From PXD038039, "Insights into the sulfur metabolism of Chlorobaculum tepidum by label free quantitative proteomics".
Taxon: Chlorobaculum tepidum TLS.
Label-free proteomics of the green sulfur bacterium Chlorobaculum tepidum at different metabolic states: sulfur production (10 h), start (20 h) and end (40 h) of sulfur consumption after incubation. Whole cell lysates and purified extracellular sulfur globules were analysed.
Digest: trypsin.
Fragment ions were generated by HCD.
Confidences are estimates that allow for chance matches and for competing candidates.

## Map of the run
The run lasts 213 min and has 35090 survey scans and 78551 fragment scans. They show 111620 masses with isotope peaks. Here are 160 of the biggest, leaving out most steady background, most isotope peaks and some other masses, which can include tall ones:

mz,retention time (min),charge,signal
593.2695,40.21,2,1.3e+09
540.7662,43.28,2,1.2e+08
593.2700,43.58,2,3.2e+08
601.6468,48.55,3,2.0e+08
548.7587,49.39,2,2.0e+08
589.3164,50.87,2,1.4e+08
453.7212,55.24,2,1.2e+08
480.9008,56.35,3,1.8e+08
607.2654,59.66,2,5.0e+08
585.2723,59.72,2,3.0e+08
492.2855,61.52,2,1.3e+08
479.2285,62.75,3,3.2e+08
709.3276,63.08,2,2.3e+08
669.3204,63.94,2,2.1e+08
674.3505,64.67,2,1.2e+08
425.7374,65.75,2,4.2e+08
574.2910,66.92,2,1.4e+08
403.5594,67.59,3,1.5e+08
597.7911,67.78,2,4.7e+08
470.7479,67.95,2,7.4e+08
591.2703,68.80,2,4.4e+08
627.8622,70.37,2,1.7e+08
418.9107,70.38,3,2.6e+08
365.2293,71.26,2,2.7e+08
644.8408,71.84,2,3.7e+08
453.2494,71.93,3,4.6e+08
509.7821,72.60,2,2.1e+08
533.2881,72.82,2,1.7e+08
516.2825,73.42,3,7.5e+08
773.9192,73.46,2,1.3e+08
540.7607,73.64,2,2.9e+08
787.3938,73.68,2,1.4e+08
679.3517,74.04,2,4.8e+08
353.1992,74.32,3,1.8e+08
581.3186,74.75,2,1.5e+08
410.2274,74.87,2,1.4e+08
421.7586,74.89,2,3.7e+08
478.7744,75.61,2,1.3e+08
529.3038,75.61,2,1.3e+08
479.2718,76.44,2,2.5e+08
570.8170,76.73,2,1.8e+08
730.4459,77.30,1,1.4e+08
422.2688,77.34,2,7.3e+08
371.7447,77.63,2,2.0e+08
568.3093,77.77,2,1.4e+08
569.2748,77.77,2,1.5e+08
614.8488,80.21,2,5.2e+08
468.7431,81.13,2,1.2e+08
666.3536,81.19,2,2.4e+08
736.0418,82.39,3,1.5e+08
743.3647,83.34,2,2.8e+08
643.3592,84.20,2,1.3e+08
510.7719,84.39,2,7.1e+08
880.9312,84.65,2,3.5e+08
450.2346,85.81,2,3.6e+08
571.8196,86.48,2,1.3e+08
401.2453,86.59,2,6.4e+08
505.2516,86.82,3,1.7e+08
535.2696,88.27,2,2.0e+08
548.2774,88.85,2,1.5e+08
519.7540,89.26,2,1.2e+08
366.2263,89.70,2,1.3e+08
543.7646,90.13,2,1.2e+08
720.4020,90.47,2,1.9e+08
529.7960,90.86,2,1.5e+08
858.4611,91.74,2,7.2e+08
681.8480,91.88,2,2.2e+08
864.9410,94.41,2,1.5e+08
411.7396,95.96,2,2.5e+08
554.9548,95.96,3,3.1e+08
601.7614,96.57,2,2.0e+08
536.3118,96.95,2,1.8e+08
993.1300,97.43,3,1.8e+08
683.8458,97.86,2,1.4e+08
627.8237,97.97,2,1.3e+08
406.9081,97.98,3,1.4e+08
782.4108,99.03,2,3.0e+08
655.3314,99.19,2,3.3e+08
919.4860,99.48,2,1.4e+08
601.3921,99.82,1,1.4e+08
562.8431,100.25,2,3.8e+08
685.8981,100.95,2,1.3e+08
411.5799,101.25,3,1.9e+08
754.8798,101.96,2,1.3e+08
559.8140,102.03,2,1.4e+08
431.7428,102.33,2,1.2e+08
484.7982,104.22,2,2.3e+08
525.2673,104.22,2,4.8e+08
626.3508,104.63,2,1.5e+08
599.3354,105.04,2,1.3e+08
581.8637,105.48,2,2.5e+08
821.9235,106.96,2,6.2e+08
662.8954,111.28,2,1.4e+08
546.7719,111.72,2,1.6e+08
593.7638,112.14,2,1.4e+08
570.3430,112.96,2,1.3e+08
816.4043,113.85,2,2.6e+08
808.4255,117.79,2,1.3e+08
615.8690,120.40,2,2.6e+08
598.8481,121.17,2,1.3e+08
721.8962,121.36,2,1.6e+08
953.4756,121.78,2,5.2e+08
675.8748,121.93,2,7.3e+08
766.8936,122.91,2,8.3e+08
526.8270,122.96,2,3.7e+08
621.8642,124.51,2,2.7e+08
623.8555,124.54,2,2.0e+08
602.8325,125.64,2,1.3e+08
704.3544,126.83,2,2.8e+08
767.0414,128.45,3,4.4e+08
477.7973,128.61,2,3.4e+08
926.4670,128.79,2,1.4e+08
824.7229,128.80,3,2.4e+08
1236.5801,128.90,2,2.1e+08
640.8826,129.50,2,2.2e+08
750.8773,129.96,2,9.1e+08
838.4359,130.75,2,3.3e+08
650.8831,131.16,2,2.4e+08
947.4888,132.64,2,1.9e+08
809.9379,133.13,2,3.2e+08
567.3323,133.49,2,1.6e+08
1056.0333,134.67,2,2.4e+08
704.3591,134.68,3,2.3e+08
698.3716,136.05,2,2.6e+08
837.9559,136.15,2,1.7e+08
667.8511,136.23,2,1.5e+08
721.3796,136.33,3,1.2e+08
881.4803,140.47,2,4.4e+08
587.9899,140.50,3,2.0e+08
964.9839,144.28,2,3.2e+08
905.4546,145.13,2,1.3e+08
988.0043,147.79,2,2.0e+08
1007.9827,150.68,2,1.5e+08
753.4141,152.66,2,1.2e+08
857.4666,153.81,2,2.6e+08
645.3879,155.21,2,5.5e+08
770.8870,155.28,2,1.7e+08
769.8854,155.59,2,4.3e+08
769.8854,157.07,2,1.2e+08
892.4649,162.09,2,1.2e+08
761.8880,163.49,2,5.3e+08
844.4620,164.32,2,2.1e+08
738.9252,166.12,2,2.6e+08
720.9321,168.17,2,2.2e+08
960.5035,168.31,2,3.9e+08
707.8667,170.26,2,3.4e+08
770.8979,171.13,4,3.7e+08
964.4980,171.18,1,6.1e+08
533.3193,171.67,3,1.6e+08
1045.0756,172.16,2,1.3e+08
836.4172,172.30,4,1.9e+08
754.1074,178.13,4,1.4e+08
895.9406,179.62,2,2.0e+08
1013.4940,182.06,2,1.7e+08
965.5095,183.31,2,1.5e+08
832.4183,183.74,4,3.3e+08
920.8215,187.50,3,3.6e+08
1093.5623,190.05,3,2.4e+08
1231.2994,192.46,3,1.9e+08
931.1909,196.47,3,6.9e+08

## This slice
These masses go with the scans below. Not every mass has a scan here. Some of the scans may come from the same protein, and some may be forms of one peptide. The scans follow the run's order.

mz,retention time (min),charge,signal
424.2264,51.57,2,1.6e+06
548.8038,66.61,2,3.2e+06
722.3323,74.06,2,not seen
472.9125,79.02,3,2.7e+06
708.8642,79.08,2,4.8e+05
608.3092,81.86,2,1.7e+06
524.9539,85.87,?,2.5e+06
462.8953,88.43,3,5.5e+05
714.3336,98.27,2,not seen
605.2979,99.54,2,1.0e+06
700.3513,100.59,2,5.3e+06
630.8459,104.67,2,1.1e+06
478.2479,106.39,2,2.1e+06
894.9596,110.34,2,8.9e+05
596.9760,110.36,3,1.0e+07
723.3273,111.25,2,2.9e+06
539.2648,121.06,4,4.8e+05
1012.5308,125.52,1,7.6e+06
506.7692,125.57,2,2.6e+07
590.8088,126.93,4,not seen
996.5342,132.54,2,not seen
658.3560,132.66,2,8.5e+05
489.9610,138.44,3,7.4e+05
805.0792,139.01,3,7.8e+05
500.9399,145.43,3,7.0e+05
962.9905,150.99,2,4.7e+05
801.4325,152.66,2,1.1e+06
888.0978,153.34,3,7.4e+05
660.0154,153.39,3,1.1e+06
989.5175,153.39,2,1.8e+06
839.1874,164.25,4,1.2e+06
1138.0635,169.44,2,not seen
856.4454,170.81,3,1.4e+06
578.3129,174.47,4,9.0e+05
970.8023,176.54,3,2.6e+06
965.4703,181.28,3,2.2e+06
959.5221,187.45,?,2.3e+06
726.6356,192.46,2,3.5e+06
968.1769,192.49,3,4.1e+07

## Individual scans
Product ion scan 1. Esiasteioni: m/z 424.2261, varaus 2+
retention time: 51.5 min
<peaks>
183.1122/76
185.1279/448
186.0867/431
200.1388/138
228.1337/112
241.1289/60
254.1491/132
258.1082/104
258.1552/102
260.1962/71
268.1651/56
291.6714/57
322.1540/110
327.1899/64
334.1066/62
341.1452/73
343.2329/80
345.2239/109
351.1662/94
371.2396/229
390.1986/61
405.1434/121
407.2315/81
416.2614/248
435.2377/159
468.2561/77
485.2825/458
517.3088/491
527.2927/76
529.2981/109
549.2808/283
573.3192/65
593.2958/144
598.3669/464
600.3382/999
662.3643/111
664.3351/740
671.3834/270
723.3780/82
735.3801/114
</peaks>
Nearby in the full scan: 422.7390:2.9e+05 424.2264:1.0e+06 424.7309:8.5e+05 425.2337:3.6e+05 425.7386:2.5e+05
Marked peaks:
- b2, 186.0867
- y2-CH4SO, 258.1552
- y2, 322.1540
- y3-CH4SO, 371.2396
- y3, 435.2377
- y4-CH4SO, 485.2825
- y4, 549.2808
- y5-CH4SO, 598.3669
- y5, 662.3643
Top hit: ANLNIM[Oxidation]R (fairly confident)
Likely also present: LAM[Oxidation]TAAVR (2+), giving b2 185.1279, y3 345.2239, y4 416.2614, y5 517.3088, y7 735.3801

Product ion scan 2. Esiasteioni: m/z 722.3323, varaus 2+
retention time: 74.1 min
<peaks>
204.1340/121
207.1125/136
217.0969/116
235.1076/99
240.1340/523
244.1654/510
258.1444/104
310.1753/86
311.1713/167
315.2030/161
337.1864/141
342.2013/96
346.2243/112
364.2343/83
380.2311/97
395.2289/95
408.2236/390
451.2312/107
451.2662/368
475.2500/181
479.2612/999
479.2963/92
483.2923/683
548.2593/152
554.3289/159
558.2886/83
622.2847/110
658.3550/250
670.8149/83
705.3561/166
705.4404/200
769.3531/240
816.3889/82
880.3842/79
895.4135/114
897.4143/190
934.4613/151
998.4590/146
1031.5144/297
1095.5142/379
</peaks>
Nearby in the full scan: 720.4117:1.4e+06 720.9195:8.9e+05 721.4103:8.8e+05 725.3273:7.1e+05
Marked peaks:
- a2, 207.1125
- b2-H2O, 217.0969
- b2, 235.1076
- y2-H2O, 258.1444
- y4, 475.2500
- y9++, 548.2593
- y5-CH4SO, 558.2886
- y5, 622.2847
- y6-CH4SO, 705.3561
- y6, 769.3531
- y7-NH3, 880.3842
- y7, 897.4143
- y8-CH4SO, 934.4613
- y8, 998.4590
- y9-CH4SO, 1031.5144
- y9, 1095.5142
Top hit: FSNPTQFM[Oxidation]AQEK (confident)

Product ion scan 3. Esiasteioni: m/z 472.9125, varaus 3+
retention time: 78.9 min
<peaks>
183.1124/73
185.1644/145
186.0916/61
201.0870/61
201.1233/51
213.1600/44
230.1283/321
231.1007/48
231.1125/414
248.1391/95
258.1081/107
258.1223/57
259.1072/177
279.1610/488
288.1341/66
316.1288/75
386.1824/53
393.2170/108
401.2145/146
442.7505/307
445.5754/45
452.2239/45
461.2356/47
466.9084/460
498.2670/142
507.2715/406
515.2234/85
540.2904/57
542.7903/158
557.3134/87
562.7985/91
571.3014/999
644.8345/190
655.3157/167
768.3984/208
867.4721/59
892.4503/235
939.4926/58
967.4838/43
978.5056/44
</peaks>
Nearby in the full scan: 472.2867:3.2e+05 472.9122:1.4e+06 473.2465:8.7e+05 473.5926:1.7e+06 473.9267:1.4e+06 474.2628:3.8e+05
Marked peaks:
- internal VI-CO, 185.1644
- internal AE, 201.0870
- internal VI, 213.1600
- a2, 248.1391
- internal GAE, 258.1081
- b2-H2O, 258.1223
- b2-NH3, 259.1072
- y4++, 279.1610
- b3-NH3, 316.1288
- b4-H2O, 386.1824
- y6++, 393.2170
- y3, 401.2145
- y7++, 442.7505
- precursor-H2O+++, 466.9084
- y8-H2O++, 498.2670
- y8++, 507.2715
- b5-H2O, 515.2234
- y4-NH3, 540.2904
- y9++, 542.7903
- y4, 557.3134
- y10++, 571.3014
- y11++, 644.8345
- y5-NH3, 655.3157
- y6-NH3, 768.3984
- y7-NH3, 867.4721
Top hit: QFGAEVIDRPER (confident)

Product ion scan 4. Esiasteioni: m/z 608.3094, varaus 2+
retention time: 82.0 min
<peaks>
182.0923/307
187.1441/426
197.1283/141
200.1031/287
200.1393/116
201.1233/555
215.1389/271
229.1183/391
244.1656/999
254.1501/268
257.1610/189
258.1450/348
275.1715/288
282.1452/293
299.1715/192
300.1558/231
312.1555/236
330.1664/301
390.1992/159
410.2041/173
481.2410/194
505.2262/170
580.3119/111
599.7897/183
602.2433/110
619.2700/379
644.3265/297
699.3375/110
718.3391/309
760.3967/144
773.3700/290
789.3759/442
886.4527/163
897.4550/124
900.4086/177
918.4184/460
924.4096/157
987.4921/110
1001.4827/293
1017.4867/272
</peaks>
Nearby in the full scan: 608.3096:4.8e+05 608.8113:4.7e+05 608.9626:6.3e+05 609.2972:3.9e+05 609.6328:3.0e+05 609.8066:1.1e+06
Marked peaks:
- a2, 187.1441
- b2-H2O, 197.1283
- b2, 215.1389
- y2, 244.1656
- internal IEG-H2O, 282.1452
- internal IEG, 300.1558
- b3-H2O, 312.1555
- b3, 330.1664
- y6, 644.3265
- y7, 773.3700
- y8, 886.4527
- y9, 1001.4827
Top hit: LTDIEGIDDPK (confident)

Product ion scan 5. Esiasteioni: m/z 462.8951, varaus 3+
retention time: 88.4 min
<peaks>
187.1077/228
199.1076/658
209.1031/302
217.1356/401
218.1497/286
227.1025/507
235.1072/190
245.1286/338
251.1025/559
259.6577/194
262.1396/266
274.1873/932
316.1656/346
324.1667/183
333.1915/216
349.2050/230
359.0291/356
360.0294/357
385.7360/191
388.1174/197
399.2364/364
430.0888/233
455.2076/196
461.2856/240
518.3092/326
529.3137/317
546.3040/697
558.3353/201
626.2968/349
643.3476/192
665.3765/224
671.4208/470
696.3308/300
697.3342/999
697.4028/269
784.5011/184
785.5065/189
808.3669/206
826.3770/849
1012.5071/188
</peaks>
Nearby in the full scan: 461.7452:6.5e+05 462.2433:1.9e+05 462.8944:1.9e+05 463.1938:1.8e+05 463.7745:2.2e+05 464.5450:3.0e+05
Marked peaks:
- y2, 218.1497
- b3, 399.2364
- a4, 518.3092
- b4, 546.3040
Top hit: LREFFEEM[Oxidation]AAK (fairly confident)

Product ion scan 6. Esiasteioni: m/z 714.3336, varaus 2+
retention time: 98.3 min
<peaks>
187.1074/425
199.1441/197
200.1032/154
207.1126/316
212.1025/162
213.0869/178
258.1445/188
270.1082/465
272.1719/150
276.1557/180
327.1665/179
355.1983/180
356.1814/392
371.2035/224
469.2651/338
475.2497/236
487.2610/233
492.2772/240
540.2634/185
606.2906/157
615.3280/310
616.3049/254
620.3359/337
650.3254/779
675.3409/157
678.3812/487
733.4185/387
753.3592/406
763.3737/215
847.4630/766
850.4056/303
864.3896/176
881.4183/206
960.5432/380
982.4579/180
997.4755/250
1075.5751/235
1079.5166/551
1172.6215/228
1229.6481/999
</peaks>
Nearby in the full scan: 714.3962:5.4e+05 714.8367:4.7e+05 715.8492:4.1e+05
Against scan 2, the neutral mass is about 16.00 Da lighter. Recurring here: scan 2's y4. Moved by the same mass: scan 2's y5 to 606.2906, y6 to 753.3592, y7 to 881.4183, y8 to 982.4579, y9 to 1079.5166.
Marked peaks:
- a2, 207.1126
- y2-H2O, 258.1445
- y2, 276.1557
- internal PTQ, 327.1665
- y4, 475.2497
- y9++, 540.2634
- y5, 606.2906
- y6, 753.3592
- y7-NH3, 864.3896
- y7, 881.4183
- y8, 982.4579
- y9, 1079.5166
Top hit: FSNPTQFMAQEK (confident)

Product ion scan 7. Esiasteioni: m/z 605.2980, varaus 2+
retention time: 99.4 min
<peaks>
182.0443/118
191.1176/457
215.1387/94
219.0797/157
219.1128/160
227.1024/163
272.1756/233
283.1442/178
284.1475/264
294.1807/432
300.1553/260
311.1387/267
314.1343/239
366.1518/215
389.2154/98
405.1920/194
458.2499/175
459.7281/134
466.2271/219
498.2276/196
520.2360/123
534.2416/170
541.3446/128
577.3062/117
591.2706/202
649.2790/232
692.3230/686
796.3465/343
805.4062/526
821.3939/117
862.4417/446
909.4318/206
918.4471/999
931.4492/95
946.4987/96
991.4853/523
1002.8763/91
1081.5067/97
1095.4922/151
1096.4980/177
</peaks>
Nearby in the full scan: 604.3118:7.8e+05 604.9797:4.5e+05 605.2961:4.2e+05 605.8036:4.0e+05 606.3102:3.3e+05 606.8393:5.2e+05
Marked peaks:
- a2, 191.1176
- b2, 219.1128
- y3, 389.2154
- b3, 405.1920
- y5, 591.2706
- y6, 692.3230
- y7, 805.4062
- y8, 991.4853
Top hit: AFWITSDNQK (confident)
Likely also present: LGELFEETDR (2+), giving b3 300.1553, y4 520.2360, y5 649.2790, y6 796.3465, y7 909.4318, y9 1095.4922

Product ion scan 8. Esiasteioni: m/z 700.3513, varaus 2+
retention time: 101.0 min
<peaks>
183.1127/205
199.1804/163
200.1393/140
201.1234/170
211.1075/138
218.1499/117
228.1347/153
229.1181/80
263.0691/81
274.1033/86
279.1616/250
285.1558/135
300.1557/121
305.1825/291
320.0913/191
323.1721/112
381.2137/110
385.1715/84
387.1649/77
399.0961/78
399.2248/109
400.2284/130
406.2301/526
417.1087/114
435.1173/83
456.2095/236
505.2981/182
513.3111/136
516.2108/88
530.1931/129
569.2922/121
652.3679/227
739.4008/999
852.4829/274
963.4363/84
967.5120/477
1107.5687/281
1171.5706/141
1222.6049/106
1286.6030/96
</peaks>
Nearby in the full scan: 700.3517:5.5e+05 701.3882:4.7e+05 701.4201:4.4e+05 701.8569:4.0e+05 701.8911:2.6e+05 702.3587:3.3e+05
Marked peaks:
- a2, 200.1393
- y2-NH3, 201.1234
- b2-NH3, 211.1075
- y2, 218.1499
- b2, 228.1347
- internal DI, 229.1181
- internal M[Oxidation]D, 263.0691
- b3, 285.1558
- y3, 305.1825
- internal GM[Oxidation]D, 320.0913
- y4, 406.2301
- y5, 505.2981
- b5-NH3, 530.1931
- y6, 652.3679
- y7, 739.4008
- y8, 852.4829
- y9, 967.5120
- y11-CH4SO, 1107.5687
- y11, 1171.5706
Top hit: INGM[Oxidation]DISFVTSAK isolated at M+1 (fairly confident)

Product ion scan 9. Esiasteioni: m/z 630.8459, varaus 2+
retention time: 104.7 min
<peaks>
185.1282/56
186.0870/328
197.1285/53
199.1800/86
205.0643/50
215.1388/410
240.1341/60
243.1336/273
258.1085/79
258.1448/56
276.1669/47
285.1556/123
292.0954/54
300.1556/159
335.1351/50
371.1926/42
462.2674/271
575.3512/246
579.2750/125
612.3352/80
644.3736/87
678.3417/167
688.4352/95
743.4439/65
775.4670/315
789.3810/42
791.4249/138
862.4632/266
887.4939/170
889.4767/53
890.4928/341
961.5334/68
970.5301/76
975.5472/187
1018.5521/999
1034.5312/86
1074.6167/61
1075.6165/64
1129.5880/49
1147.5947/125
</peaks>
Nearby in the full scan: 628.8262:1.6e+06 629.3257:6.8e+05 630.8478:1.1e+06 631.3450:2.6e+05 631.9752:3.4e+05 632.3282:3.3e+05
Marked peaks:
- a2, 215.1388
- b2, 243.1336
- internal EGA, 258.1085
- y2, 276.1669
- b3, 300.1556
- b4, 371.1926
- y4, 462.2674
- y5, 575.3512
- y6, 688.4352
- y7, 775.4670
- y8, 890.4928
- y9, 961.5334
- y10, 1018.5521
- y11-H2O, 1129.5880
- y11, 1147.5947
Top hit: LEGADSLISVTR (confident)

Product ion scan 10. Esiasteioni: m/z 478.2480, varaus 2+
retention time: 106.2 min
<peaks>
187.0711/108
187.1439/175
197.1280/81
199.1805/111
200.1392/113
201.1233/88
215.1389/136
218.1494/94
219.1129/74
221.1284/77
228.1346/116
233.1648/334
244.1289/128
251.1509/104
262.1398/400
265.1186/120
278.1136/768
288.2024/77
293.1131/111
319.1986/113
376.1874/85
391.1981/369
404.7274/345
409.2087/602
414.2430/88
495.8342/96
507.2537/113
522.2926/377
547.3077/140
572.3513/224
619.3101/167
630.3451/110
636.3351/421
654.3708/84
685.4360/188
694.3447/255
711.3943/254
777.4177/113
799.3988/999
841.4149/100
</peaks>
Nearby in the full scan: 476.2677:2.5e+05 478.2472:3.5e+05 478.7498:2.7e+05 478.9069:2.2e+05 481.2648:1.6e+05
Marked peaks:
- internal NL-CO, 200.1392
- internal NL, 228.1346
- y2-H2O, 244.1289
- y2, 262.1398
- internal YN, 278.1136
- internal LFD, 376.1874
- y3-H2O, 391.1981
- y3, 409.2087
- y4, 522.2926
- y5-NH3, 619.3101
- y5, 636.3351
- y6, 799.3988
Top hit: GVYNLFDK (confident)
Likely also present: LFM[Oxidation]DITAK (2+), giving y2 218.1494, y3 319.1986, y5 547.3077, y6 694.3447, y7 841.4149

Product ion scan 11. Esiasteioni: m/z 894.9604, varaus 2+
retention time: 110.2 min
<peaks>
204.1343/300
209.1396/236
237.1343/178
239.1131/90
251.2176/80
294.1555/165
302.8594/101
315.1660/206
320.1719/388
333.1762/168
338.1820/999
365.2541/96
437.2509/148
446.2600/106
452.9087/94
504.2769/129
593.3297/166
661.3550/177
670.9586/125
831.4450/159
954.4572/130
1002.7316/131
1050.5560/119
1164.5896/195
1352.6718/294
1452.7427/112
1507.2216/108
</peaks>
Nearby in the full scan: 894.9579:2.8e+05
Marked peaks:
- y2, 204.1343
- internal HV-CO, 209.1396
- internal HV, 237.1343
- internal TH, 239.1131
- y3-H2O, 315.1660
- b3-H2O, 320.1719
- y3, 333.1762
- b3, 338.1820
- b4, 437.2509
- y4, 446.2600
- y5, 593.3297
- b11, 954.4572
- y10, 1050.5560
- y12, 1164.5896
- y14, 1352.6718
Top hit: VTHVSTGGGASLEFLEGK (confident)

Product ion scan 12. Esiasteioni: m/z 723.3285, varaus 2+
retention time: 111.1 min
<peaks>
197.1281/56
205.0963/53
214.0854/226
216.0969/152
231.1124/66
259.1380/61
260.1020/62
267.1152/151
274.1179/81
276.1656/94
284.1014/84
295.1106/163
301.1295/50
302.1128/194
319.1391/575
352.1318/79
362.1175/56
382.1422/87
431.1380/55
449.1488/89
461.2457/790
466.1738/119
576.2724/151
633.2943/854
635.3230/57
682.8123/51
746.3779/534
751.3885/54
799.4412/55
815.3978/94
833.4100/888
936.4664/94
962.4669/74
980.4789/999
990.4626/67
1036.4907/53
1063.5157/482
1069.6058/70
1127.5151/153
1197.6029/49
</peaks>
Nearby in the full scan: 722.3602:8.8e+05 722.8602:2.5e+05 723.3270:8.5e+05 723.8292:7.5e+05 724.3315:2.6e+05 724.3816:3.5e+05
Marked peaks:
- internal GF, 205.0963
- y2-NH3, 259.1380
- internal FM[Oxidation]-CO, 267.1152
- y2, 276.1656
- internal FM[Oxidation], 295.1106
- b3-H2O, 301.1295
- b3-NH3, 302.1128
- b3, 319.1391
- internal GFM[Oxidation], 352.1318
- internal M[Oxidation]FS, 382.1422
- b4-NH3, 449.1488
- y4, 461.2457
- b4, 466.1738
- y5, 576.2724
- y6, 633.2943
- y7, 746.3779
- y8-H2O, 815.3978
- y8, 833.4100
- y9-H2O, 962.4669
- y9, 980.4789
- y10-CH4SO, 1063.5157
- y10, 1127.5151
Top hit: NGFM[Oxidation]FSLGDGQTR (confident)

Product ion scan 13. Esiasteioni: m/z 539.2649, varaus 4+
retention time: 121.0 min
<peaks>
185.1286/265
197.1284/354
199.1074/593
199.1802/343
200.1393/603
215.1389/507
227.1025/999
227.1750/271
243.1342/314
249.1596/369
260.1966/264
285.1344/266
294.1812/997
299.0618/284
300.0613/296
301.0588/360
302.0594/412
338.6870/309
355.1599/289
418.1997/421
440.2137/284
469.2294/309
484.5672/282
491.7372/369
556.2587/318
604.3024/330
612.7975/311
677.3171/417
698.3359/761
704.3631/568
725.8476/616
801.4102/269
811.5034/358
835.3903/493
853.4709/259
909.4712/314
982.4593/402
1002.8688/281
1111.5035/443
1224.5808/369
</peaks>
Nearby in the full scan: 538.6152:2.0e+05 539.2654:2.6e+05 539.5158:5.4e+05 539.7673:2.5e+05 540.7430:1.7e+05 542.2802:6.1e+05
Marked peaks:
- b2, 185.1286
- internal PE-CO, 199.1074
- internal AK, 200.1393
- internal EI-CO, 215.1389
- internal PE, 227.1025
- internal EI, 243.1342
- internal FH, 285.1344
- y2, 294.1812
- y7++, 418.1997
- internal PEIE, 469.2294
- y8++, 491.7372
- y9++, 556.2587
- y10++, 612.7975
- y11++, 677.3171
- y6, 698.3359
- b6, 704.3631
- y12++, 725.8476
- b7, 801.4102
- y7, 835.3903
- y8, 982.4593
- y9, 1111.5035
- y10, 1224.5808
Top hit: IAKEDFPEIEFHSTSEFK (confident)

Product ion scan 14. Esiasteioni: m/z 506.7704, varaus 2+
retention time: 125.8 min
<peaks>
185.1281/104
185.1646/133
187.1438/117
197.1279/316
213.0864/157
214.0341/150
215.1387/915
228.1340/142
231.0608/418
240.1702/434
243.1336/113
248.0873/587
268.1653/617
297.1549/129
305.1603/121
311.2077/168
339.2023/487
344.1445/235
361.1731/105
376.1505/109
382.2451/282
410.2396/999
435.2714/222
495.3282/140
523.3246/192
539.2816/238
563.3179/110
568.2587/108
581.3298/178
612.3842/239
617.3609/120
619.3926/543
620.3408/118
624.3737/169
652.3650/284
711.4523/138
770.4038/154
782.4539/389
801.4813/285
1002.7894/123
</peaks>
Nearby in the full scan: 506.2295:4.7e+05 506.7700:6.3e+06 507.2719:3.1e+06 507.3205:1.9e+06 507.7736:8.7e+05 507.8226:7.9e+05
Marked peaks:
- a2, 215.1387
- y2-NH3, 231.0608
- b2, 243.1336
- y2, 248.0873
- internal LPG, 268.1653
- internal PGIA, 339.2023
- y3-NH3, 344.1445
- y3, 361.1731
- internal PGIAA, 410.2396
- internal PGIAAL, 523.3246
- b6-H2O, 563.3179
- b6, 581.3298
- a7, 624.3737
- b7, 652.3650
- y8, 770.4038
Top hit: ELPGIAALND (fairly confident)

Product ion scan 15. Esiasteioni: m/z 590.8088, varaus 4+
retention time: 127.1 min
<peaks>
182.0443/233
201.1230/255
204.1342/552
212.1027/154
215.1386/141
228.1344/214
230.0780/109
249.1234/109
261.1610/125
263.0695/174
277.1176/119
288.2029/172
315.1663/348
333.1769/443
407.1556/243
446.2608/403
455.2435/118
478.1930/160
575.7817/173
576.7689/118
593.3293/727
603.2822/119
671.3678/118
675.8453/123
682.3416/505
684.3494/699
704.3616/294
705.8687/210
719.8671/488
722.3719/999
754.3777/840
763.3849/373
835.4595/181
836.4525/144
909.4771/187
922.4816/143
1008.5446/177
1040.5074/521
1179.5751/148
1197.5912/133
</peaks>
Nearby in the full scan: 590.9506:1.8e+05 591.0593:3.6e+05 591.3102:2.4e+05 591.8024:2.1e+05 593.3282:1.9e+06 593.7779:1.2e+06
Relative to scan 11, the neutral mass is about 571.30 Da heavier. The peaks in common include scan 11's y2, y3, y4 and y5. Shifted by that mass: that scan's b3 to 909.4771 (b9 here), b4 to 1008.5446 (b10 here).
Marked peaks:
- internal LS, 201.1230
- y2, 204.1342
- internal EF-CO, 249.1234
- internal FL, 261.1610
- internal EF, 277.1176
- y3-H2O, 315.1663
- y3, 333.1769
- y4, 446.2608
- b9++, 455.2435
- y5, 593.3293
- b7, 671.3678
- b15++, 684.3494
- y6-H2O, 704.3616
- b16++, 719.8671
- y6, 722.3719
- b17-H2O++, 754.3777
- b17++, 763.3849
- y7, 835.4595
- b9, 909.4771
- y8, 922.4816
- b10, 1008.5446
Top hit: AGLSDKVTHVSTGGGASLEFLEGK (fairly confident)

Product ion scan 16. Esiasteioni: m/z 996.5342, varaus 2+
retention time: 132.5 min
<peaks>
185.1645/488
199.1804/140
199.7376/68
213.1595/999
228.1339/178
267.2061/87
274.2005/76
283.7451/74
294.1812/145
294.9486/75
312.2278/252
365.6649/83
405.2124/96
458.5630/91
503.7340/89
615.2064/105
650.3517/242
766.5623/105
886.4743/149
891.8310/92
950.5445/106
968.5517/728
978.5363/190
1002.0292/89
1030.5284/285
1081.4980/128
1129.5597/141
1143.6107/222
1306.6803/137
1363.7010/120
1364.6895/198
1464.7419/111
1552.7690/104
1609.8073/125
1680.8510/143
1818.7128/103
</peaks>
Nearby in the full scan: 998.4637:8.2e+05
Marked peaks:
- a2, 185.1645
- b2, 213.1595
- internal VQ, 228.1339
- y2, 294.1812
- b3, 312.2278
- y3-H2O, 405.2124
- y5, 650.3517
- y7, 886.4743
- y9, 1030.5284
- y10, 1143.6107
- y11, 1306.6803
- y12, 1363.7010
- y13, 1464.7419
- b17-NH3, 1680.8510
Top hit: VLVAGSTGYIGSHVVQEFK isolated at M+1 (confident)

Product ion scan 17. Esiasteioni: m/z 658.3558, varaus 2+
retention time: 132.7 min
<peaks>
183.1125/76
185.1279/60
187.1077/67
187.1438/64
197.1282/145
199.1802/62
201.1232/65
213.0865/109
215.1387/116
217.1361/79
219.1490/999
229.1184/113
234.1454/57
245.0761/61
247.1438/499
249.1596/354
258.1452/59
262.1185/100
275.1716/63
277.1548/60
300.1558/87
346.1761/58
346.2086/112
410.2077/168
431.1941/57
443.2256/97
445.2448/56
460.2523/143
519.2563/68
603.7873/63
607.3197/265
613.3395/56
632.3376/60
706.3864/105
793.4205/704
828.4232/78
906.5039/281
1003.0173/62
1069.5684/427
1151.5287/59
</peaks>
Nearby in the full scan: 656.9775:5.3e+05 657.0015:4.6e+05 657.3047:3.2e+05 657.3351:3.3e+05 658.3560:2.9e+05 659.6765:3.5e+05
Marked peaks:
- internal IS-H2O, 183.1125
- internal SV, 187.1077
- internal IS, 201.1232
- a2, 219.1490
- b2, 247.1438
- internal YI-CO, 249.1596
- y2-NH3, 258.1452
- internal FN, 262.1185
- y2, 275.1716
- internal YI, 277.1548
- y3, 346.2086
- b3, 410.2077
- y4-NH3, 443.2256
- y8-NH3++, 445.2448
- y4, 460.2523
- y5, 607.3197
- y6, 706.3864
- y7, 793.4205
- y8, 906.5039
- y9, 1069.5684
Top hit: FVYISVFNAQK (confident)

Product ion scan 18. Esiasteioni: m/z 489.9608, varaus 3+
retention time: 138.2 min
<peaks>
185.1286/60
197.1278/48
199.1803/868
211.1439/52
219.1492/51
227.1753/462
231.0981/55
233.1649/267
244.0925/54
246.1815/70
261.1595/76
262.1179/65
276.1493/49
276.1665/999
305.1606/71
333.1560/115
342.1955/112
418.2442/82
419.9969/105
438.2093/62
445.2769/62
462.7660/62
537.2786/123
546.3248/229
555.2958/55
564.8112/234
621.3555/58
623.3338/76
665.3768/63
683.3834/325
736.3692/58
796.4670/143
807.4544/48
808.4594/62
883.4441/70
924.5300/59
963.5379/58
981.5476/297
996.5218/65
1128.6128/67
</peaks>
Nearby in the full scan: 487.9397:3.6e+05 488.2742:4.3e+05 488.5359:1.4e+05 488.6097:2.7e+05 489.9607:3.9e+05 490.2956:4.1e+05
Marked peaks:
- internal AI, 185.1286
- a2, 199.1803
- b2, 227.1753
- internal LF-CO, 233.1649
- y2, 246.1815
- internal LF, 261.1595
- internal FGG, 262.1179
- internal FGGA, 333.1560
- y7++, 342.1955
- y5, 445.2769
- y10++, 462.7660
- y6, 546.3248
- y12++, 564.8112
- y13++, 621.3555
- y7-H2O, 665.3768
- y7, 683.3834
- y8, 796.4670
- y10, 924.5300
- y11-H2O, 963.5379
- y11, 981.5476
- y12, 1128.6128
Top hit: LLLFGGAIHTAGAVK (confident)

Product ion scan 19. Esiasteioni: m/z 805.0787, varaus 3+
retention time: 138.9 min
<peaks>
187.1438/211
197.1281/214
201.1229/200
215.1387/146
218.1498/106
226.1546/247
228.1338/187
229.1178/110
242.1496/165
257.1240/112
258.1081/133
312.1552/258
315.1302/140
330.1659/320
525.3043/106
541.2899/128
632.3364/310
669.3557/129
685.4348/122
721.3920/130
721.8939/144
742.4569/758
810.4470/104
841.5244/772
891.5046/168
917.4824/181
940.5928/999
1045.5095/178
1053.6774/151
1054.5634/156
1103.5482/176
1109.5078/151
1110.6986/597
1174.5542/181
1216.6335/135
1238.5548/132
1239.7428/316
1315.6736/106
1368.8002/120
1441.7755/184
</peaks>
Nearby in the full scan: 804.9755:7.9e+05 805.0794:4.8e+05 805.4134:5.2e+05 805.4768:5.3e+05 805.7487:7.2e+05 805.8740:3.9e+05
Compared with scan 4, this peptide measures about 1197.61 Da heavier. Shared peaks include scan 4's b2 and b3. Shifted by that mass: that scan's y2 to 1441.7755 (y14 here).
Marked peaks:
- a2, 187.1438
- b2-H2O, 197.1281
- y2-NH3, 201.1229
- b2, 215.1387
- y2, 218.1498
- internal ANA, 257.1240
- b3-H2O, 312.1552
- b3, 330.1659
- internal PKLAD, 525.3043
- y7, 632.3364
- y14++, 721.3920
- y14++ isotope, 721.8939
- y9, 917.4824
- y11, 1103.5482
- y12, 1216.6335
- y14, 1441.7755
Top hit: LTDIEGIDDPKLADWVGTANAAK (fairly confident)

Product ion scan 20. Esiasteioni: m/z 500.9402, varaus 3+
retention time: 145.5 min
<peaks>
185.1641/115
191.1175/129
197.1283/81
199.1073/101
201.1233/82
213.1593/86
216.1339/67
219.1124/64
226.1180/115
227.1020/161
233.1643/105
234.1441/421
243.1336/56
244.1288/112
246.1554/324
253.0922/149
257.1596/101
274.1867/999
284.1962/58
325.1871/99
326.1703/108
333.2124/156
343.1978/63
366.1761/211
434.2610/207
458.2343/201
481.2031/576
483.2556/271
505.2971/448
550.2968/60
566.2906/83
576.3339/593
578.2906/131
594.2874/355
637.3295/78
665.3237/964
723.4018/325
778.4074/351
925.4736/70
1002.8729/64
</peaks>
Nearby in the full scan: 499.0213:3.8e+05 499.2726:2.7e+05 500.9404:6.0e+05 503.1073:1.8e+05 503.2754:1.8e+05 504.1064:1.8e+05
Marked peaks:
- internal FA-CO, 191.1175
- a2, 201.1233
- y2-H2O, 216.1339
- internal FA, 219.1124
- internal AAT-H2O, 226.1180
- y2, 234.1441
- internal AAT, 244.1288
- internal HD, 253.0922
- y3, 333.2124
- internal AATV, 343.1978
- b3, 366.1761
- y4, 434.2610
- b4, 481.2031
- y5, 505.2971
- a5, 566.2906
- y6, 576.3339
- b5, 594.2874
- a6, 637.3295
- b6, 665.3237
- y7, 723.4018
- b7, 778.4074
- b8, 925.4736
Top hit: DIHDIALFAATVSK (confident)

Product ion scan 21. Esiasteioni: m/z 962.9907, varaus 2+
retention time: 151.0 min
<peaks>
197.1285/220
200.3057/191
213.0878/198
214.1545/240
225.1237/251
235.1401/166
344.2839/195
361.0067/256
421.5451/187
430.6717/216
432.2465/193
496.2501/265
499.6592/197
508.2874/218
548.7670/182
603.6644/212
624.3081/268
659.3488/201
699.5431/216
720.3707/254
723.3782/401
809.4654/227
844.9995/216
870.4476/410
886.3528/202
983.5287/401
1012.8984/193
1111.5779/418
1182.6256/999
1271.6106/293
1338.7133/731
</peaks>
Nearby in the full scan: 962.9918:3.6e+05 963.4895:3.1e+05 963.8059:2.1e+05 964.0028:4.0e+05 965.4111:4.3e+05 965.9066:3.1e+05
Marked peaks:
- a2, 214.1545
- b2-NH3, 225.1237
- y4, 496.2501
- y5, 624.3081
- y6, 723.3782
- y7, 870.4476
- y8, 983.5287
- y9, 1111.5779
- y10, 1182.6256
- y12, 1338.7133
Top hit: QLTDEGVAQLFVQYGTR (confident)

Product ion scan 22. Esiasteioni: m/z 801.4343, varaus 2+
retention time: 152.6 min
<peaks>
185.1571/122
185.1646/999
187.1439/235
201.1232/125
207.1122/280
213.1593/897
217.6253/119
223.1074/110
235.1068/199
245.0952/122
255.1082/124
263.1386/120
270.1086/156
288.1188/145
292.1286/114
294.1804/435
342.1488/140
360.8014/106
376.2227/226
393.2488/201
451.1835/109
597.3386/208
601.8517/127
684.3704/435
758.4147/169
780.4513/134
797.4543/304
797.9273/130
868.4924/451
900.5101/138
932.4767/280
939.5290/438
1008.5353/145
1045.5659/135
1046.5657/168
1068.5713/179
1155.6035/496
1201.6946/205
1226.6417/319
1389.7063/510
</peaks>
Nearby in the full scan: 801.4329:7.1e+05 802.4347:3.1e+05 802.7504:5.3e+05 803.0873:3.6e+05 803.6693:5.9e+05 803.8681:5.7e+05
Marked peaks:
- a2, 185.1646
- internal LS, 201.1232
- internal YA-CO, 207.1122
- b2, 213.1593
- internal YA, 235.1068
- internal VY, 263.1386
- internal ASE-H2O, 270.1086
- internal ASE, 288.1188
- internal SGF, 292.1286
- y2, 294.1804
- b3, 376.2227
- y3, 393.2488
- internal YASE, 451.1835
- y5, 597.3386
- y6, 684.3704
- y7, 797.4543
- y8, 868.4924
- y9, 939.5290
- y10, 1068.5713
- y11, 1155.6035
- y12, 1226.6417
- y13, 1389.7063
Top hit: IVYASEAALSGFVFK (confident)

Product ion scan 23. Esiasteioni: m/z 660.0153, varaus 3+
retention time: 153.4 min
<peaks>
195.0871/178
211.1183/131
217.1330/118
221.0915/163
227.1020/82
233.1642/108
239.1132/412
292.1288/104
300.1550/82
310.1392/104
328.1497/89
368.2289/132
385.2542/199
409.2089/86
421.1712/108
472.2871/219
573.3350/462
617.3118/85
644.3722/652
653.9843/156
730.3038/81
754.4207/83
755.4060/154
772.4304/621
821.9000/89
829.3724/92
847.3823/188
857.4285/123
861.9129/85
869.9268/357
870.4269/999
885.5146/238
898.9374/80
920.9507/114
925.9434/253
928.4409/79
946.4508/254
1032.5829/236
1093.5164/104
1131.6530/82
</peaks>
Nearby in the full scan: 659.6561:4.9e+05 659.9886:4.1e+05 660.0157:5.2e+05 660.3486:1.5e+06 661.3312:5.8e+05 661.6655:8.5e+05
Marked peaks:
- b2, 221.0915
- internal EP, 227.1020
- b3, 292.1288
- internal PET-H2O, 310.1392
- internal PET, 328.1497
- y3-NH3, 368.2289
- y3, 385.2542
- b4, 421.1712
- y4, 472.2871
- y5, 573.3350
- y6, 644.3722
- b7-H2O, 730.3038
- y7-H2O, 754.4207
- y7-NH3, 755.4060
- y7, 772.4304
- b8-H2O, 829.3724
- b8, 847.3823
- y8, 885.5146
- b9-H2O, 928.4409
- b9, 946.4508
- y9, 1032.5829
- b10, 1093.5164
- y10, 1131.6530
Top hit: YGAEPETVVFLQATSPLR (confident)

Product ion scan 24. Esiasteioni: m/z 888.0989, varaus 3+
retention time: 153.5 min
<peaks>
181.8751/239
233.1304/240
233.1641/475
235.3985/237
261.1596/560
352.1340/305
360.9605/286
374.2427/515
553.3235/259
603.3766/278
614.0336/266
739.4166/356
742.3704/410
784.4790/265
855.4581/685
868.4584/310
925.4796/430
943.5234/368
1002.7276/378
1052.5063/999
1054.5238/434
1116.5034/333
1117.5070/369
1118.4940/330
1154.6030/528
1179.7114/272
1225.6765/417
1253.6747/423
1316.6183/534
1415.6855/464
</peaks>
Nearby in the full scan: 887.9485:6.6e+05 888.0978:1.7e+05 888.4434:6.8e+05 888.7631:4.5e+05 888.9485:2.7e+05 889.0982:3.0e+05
Marked peaks:
- b6, 742.3704
- b7, 855.4581
- y8-CH4SO, 1052.5063
- y8, 1116.5034
- y8 isotope, 1117.5070
- b10, 1154.6030
- a11, 1225.6765
- b11, 1253.6747
Top hit: LREDVELIEGVYEPYELEM[Oxidation]YR isolated at M+1 (fairly confident)

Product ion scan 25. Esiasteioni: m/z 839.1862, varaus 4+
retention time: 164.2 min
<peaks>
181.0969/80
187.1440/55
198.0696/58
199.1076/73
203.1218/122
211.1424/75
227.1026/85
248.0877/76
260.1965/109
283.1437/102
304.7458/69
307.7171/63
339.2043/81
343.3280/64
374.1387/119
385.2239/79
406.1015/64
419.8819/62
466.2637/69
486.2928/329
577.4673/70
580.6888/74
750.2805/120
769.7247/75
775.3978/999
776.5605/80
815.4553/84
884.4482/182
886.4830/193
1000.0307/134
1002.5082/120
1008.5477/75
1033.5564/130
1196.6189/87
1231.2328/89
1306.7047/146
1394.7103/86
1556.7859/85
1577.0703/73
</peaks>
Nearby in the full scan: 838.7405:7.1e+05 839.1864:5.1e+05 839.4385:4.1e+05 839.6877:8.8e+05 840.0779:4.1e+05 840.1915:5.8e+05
Marked peaks:
- y2, 248.0877
- b19++, 884.4482
- b10, 1008.5477
- b12, 1196.6189
- y31++, 1556.7859
Top hit: AGLSDKVTHVSTGGGASLEFLEGKELPGIAALND (tentative)

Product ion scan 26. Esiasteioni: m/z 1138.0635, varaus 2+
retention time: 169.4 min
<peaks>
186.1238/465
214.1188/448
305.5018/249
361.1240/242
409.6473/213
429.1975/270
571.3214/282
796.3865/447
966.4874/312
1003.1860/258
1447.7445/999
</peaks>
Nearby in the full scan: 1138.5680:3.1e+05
Marked peaks:
- a2, 186.1238
- b2, 214.1188
- internal IDEA, 429.1975
- y7, 796.3865
- y9, 966.4874
- y14, 1447.7445
Top hit: NVIDEAWPGDVIGLYDNGSLK (tentative)

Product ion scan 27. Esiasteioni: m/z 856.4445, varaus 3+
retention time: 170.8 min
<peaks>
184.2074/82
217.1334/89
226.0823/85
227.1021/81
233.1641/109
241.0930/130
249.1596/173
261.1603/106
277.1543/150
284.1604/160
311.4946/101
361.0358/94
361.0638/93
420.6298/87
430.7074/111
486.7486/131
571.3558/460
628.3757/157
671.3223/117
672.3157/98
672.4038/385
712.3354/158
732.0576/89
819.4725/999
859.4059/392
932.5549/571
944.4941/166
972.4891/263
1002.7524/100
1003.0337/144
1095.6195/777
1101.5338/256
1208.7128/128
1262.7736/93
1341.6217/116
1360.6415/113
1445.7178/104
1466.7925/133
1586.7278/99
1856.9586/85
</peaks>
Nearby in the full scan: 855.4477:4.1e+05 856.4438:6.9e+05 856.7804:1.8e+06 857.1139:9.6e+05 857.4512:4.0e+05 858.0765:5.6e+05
Marked peaks:
- b2-H2O, 226.0823
- internal FI-CO, 233.1641
- internal IY-CO, 249.1596
- internal FI, 261.1603
- internal IY, 277.1543
- internal PSV, 284.1604
- b8++, 486.7486
- y5, 571.3558
- y6, 672.4038
- b6, 712.3354
- y7, 819.4725
- b7, 859.4059
- y8, 932.5549
- a8, 944.4941
- b8, 972.4891
- y9, 1095.6195
- b9, 1101.5338
- y10, 1208.7128
- b12-H2O, 1341.6217
- y13, 1466.7925
Top hit: QDRPSQFIENGSIYLFTPSVLR (fairly confident)

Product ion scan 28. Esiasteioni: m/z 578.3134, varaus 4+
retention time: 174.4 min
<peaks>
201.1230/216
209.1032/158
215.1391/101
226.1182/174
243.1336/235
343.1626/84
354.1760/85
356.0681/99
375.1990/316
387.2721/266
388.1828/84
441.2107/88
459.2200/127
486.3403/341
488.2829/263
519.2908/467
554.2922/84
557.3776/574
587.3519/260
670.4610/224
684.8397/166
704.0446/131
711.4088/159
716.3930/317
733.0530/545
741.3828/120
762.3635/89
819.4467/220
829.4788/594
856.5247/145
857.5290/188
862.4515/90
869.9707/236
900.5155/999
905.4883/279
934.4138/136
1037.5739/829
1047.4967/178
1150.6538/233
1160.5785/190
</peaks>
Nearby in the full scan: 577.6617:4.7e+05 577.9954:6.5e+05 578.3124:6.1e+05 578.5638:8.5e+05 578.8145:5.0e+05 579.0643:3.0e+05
Marked peaks:
- b2, 201.1230
- internal HA, 209.1032
- internal LE-CO, 215.1391
- internal LE, 243.1336
- y3, 375.1990
- internal SGDK, 388.1828
- y4, 488.2829
- y9++, 519.2908
- b6-H2O, 554.2922
- y5, 587.3519
- y20+++, 704.0446
- y13++, 711.4088
- y6, 716.3930
- y21+++, 733.0530
- b15++, 741.3828
- y15++, 819.4467
- y7, 829.4788
- b17++, 862.4515
- y16++, 869.9707
- y8, 900.5155
- y17++, 905.4883
- y9, 1037.5739
- b11, 1047.4967
- y10, 1150.6538
- b12, 1160.5785
Top hit: ISGDKATSESALLHALEVIAER (confident)

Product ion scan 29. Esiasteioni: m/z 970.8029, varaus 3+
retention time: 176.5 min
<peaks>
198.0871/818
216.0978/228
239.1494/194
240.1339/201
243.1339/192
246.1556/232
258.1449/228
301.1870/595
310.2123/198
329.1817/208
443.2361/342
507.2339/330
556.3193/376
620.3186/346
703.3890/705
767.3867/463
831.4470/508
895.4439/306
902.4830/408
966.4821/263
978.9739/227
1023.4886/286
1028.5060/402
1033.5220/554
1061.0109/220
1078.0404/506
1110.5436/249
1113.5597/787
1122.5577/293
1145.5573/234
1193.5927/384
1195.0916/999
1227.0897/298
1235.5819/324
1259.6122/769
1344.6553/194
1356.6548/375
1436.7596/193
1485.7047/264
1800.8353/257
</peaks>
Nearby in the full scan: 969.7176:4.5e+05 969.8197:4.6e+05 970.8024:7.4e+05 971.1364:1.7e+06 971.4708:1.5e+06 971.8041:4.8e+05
Marked peaks:
- b3-H2O, 198.0871
- b3, 216.0978
- internal SGL-H2O, 240.1339
- y2, 246.1556
- internal SGL, 258.1449
- a4, 301.1870
- b4, 329.1817
- y4-CH4SO, 443.2361
- y4, 507.2339
- y5-CH4SO, 556.3193
- y5, 620.3186
- y6-CH4SO, 703.3890
- y6, 767.3867
- y7-CH4SO, 831.4470
- y7, 895.4439
- y8-CH4SO, 902.4830
- y8, 966.4821
- y9-CH4SO, 1033.5220
- y20-CH4SO++, 1113.5597
- y20++, 1145.5573
- y21-CH4SO++, 1195.0916
- y21++, 1227.0897
- y11-CH4SO, 1235.5819
- b23++, 1259.6122
- y16-CH4SO, 1800.8353
Top hit: ASGLEYAVVRPTGYFSDMAQFLNM[Oxidation]AR (fairly confident)

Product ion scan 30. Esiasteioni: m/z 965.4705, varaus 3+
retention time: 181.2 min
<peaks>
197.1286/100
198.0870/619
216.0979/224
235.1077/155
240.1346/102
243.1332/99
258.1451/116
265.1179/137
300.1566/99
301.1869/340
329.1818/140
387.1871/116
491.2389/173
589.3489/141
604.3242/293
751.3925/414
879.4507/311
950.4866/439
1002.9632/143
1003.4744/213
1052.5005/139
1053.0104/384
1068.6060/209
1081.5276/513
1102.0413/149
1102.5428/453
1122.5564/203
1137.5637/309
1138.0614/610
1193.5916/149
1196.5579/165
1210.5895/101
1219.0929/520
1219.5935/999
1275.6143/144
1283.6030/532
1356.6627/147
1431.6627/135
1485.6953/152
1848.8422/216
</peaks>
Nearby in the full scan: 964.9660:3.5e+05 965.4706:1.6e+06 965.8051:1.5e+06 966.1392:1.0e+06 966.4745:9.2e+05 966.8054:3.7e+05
Compared with scan 29, this peptide measures about 16.00 Da lighter. The peaks in common include scan 29's b3 and b4. Shifted by that mass: scan 29's y4 to 491.2389, y5 to 604.3242, y6 to 751.3925, y7 to 879.4507, y8 to 950.4866.
Marked peaks:
- b3-H2O, 198.0870
- b3, 216.0979
- internal YA, 235.1077
- internal SGL-H2O, 240.1346
- internal LE, 243.1332
- internal SGL, 258.1451
- internal GLE, 300.1566
- a4, 301.1869
- b4, 329.1818
- internal SGLE, 387.1871
- y4, 491.2389
- y5, 604.3242
- y6, 751.3925
- y7, 879.4507
- y8, 950.4866
- y18++, 1052.5005
- y9, 1081.5276
- y19++, 1102.0413
- y20++, 1137.5637
- y20++ isotope, 1138.0614
- y10, 1196.5579
- y21-NH3++, 1210.5895
- y21++, 1219.0929
- y21++ isotope, 1219.5935
- y16, 1848.8422
Top hit: ASGLEYAVVRPTGYFSDMAQFLNMAR (confident)

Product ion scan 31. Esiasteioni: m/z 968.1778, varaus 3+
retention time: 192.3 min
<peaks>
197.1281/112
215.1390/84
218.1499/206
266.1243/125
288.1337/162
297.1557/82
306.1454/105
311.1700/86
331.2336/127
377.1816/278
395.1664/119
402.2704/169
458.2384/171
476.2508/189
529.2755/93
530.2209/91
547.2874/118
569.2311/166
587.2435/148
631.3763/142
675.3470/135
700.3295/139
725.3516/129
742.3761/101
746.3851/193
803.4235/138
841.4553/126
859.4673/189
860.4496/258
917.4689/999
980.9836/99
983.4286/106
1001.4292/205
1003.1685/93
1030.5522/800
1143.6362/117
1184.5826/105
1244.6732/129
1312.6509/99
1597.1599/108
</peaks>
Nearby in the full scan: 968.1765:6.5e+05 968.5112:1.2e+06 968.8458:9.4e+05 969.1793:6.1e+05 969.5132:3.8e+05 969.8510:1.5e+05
Marked peaks:
- internal IT-H2O, 197.1281
- internal IT, 215.1390
- y2, 218.1499
- b3-H2O, 288.1337
- b3, 306.1454
- y3, 331.2336
- b4, 377.1816
- y4, 402.2704
- b5-H2O, 458.2384
- b5, 476.2508
- b6-H2O, 529.2755
- b6, 547.2874
- y7, 631.3763
- b7, 675.3470
- b8, 746.3851
- y9, 803.4235
- b9-H2O, 841.4553
- b9, 859.4673
- y10, 860.4496
- y11, 917.4689
- y12, 1030.5522
- y13, 1143.6362
- y14, 1244.6732
Top hit: GTFAVAQALADATAEGAITIIGGGDSAAAIAK (confident)

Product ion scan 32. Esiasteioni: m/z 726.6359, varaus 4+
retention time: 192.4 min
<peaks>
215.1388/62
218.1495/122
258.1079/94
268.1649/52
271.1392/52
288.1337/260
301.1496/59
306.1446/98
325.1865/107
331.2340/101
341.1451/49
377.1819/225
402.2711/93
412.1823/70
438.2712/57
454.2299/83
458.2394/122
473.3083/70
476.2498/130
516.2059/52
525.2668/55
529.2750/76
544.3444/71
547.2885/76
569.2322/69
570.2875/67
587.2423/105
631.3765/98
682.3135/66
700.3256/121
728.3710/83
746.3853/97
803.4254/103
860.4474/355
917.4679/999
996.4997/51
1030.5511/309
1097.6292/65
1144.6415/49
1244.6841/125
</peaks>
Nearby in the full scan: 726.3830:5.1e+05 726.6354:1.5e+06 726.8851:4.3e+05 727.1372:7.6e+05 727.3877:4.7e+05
Marked peaks:
- internal IT, 215.1388
- y2, 218.1495
- internal ADA, 258.1079
- internal AQA, 271.1392
- b3-H2O, 288.1337
- internal SAAA, 301.1496
- b3, 306.1446
- y3, 331.2340
- b4, 377.1819
- y4, 402.2711
- b5-H2O, 458.2394
- y5, 473.3083
- b5, 476.2498
- b6-H2O, 529.2750
- y6, 544.3444
- b6, 547.2885
- y7, 631.3765
- b8-H2O, 728.3710
- b8, 746.3853
- y9, 803.4254
- y10, 860.4474
- y11, 917.4679
- y12, 1030.5511
- y14, 1244.6841
Top hit: GTFAVAQALADATAEGAITIIGGGDSAAAIAK isolated at M+1 (confident)

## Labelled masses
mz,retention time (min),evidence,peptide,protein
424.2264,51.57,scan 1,ANLNIM[Oxidation]R,"Divinyl chlorophyllide a 8-vinyl-reductase, chloroplastic (Q8KDQ0)"
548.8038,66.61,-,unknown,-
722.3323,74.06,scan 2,FSNPTQFM[Oxidation]AQEK,prfC
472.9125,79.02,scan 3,QFGAEVIDRPER,neuA
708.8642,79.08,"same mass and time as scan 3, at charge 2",QFGAEVIDRPER,neuA
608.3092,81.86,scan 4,LTDIEGIDDPK,prfC
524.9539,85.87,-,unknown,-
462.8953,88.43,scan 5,LREFFEEM[Oxidation]AAK,"Divinyl chlorophyllide a 8-vinyl-reductase, chloroplastic (Q8KDQ0)"
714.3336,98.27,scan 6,FSNPTQFMAQEK,prfC
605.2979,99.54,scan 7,AFWITSDNQK,prfC
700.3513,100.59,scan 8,INGM[Oxidation]DISFVTSAK isolated at M+1,rplE
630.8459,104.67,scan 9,LEGADSLISVTR,neuA
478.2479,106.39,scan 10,GVYNLFDK,prfC
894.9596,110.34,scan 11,VTHVSTGGGASLEFLEGK,pgk
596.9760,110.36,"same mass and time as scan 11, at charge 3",VTHVSTGGGASLEFLEGK,pgk
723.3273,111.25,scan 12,NGFM[Oxidation]FSLGDGQTR,"Divinyl chlorophyllide a 8-vinyl-reductase, chloroplastic (Q8KDQ0)"
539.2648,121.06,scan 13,IAKEDFPEIEFHSTSEFK,prfC
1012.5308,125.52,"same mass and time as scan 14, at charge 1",ELPGIAALND,pgk
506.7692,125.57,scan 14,ELPGIAALND,pgk
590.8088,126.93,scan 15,AGLSDKVTHVSTGGGASLEFLEGK,pgk
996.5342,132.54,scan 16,VLVAGSTGYIGSHVVQEFK isolated at M+1,"Divinyl chlorophyllide a 8-vinyl-reductase, chloroplastic (Q8KDQ0)"
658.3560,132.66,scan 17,FVYISVFNAQK,"Divinyl chlorophyllide a 8-vinyl-reductase, chloroplastic (Q8KDQ0)"
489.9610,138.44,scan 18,LLLFGGAIHTAGAVK,prfC
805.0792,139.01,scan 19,LTDIEGIDDPKLADWVGTANAAK,prfC
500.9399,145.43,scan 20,DIHDIALFAATVSK,"Divinyl chlorophyllide a 8-vinyl-reductase, chloroplastic (Q8KDQ0)"
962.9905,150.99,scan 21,QLTDEGVAQLFVQYGTR,prfC
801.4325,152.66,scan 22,IVYASEAALSGFVFK,prfC
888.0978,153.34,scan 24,LREDVELIEGVYEPYELEM[Oxidation]YR isolated at M+1,prfC
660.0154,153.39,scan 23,YGAEPETVVFLQATSPLR,neuA
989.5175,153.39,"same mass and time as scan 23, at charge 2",YGAEPETVVFLQATSPLR,neuA
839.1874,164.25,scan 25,AGLSDKVTHVSTGGGASLEFLEGKELPGIAALND (uncertain),"pgk, if the peptide is right"
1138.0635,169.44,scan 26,NVIDEAWPGDVIGLYDNGSLK (uncertain),"prfC, if the peptide is right"
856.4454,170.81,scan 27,QDRPSQFIENGSIYLFTPSVLR,neuA
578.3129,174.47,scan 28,ISGDKATSESALLHALEVIAER,neuA
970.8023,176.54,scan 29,ASGLEYAVVRPTGYFSDMAQFLNM[Oxidation]AR,"Divinyl chlorophyllide a 8-vinyl-reductase, chloroplastic (Q8KDQ0)"
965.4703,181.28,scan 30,ASGLEYAVVRPTGYFSDMAQFLNMAR,"Divinyl chlorophyllide a 8-vinyl-reductase, chloroplastic (Q8KDQ0)"
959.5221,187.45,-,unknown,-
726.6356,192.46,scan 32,GTFAVAQALADATAEGAITIIGGGDSAAAIAK isolated at M+1,pgk
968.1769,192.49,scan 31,GTFAVAQALADATAEGAITIIGGGDSAAAIAK,pgk

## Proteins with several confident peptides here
- Scans 1, 5, 12, 16, 17, 20, 29 and 30: 7 peptides of Divinyl chlorophyllide a 8-vinyl-reductase, chloroplastic (CT0995, Q8KDQ0). These scans cover residues 4-22, 99-105, 115-125, 144-182, 254-267 and 280-290 of its 292 residues.
- Scans 2, 4, 6, 7, 10, 13, 18, 19, 21, 22 and 24: 10 peptides of Peptide chain release factor 3 (prfC, Q8KE72). These scans cover residues 30-44, 178-185, 201-244, 285-299, 339-350, 415-431, 467-476 and 509-526 of its 531 residues. Scan 26 may belong here too.
- Scans 3, 9, 23, 27 and 28: 5 peptides of Acylneuraminate cytidylyltransferase (neuA, Q8KDA1). These scans cover residues 61-112, 126-137 and 165-186 of its 234 residues.
- Scans 11, 14, 15, 31 and 32: 4 peptides of Phosphoglycerate kinase (pgk, Q8KAE1). These scans cover residues 332-397 of its 397 residues. Scan 25 may belong here too.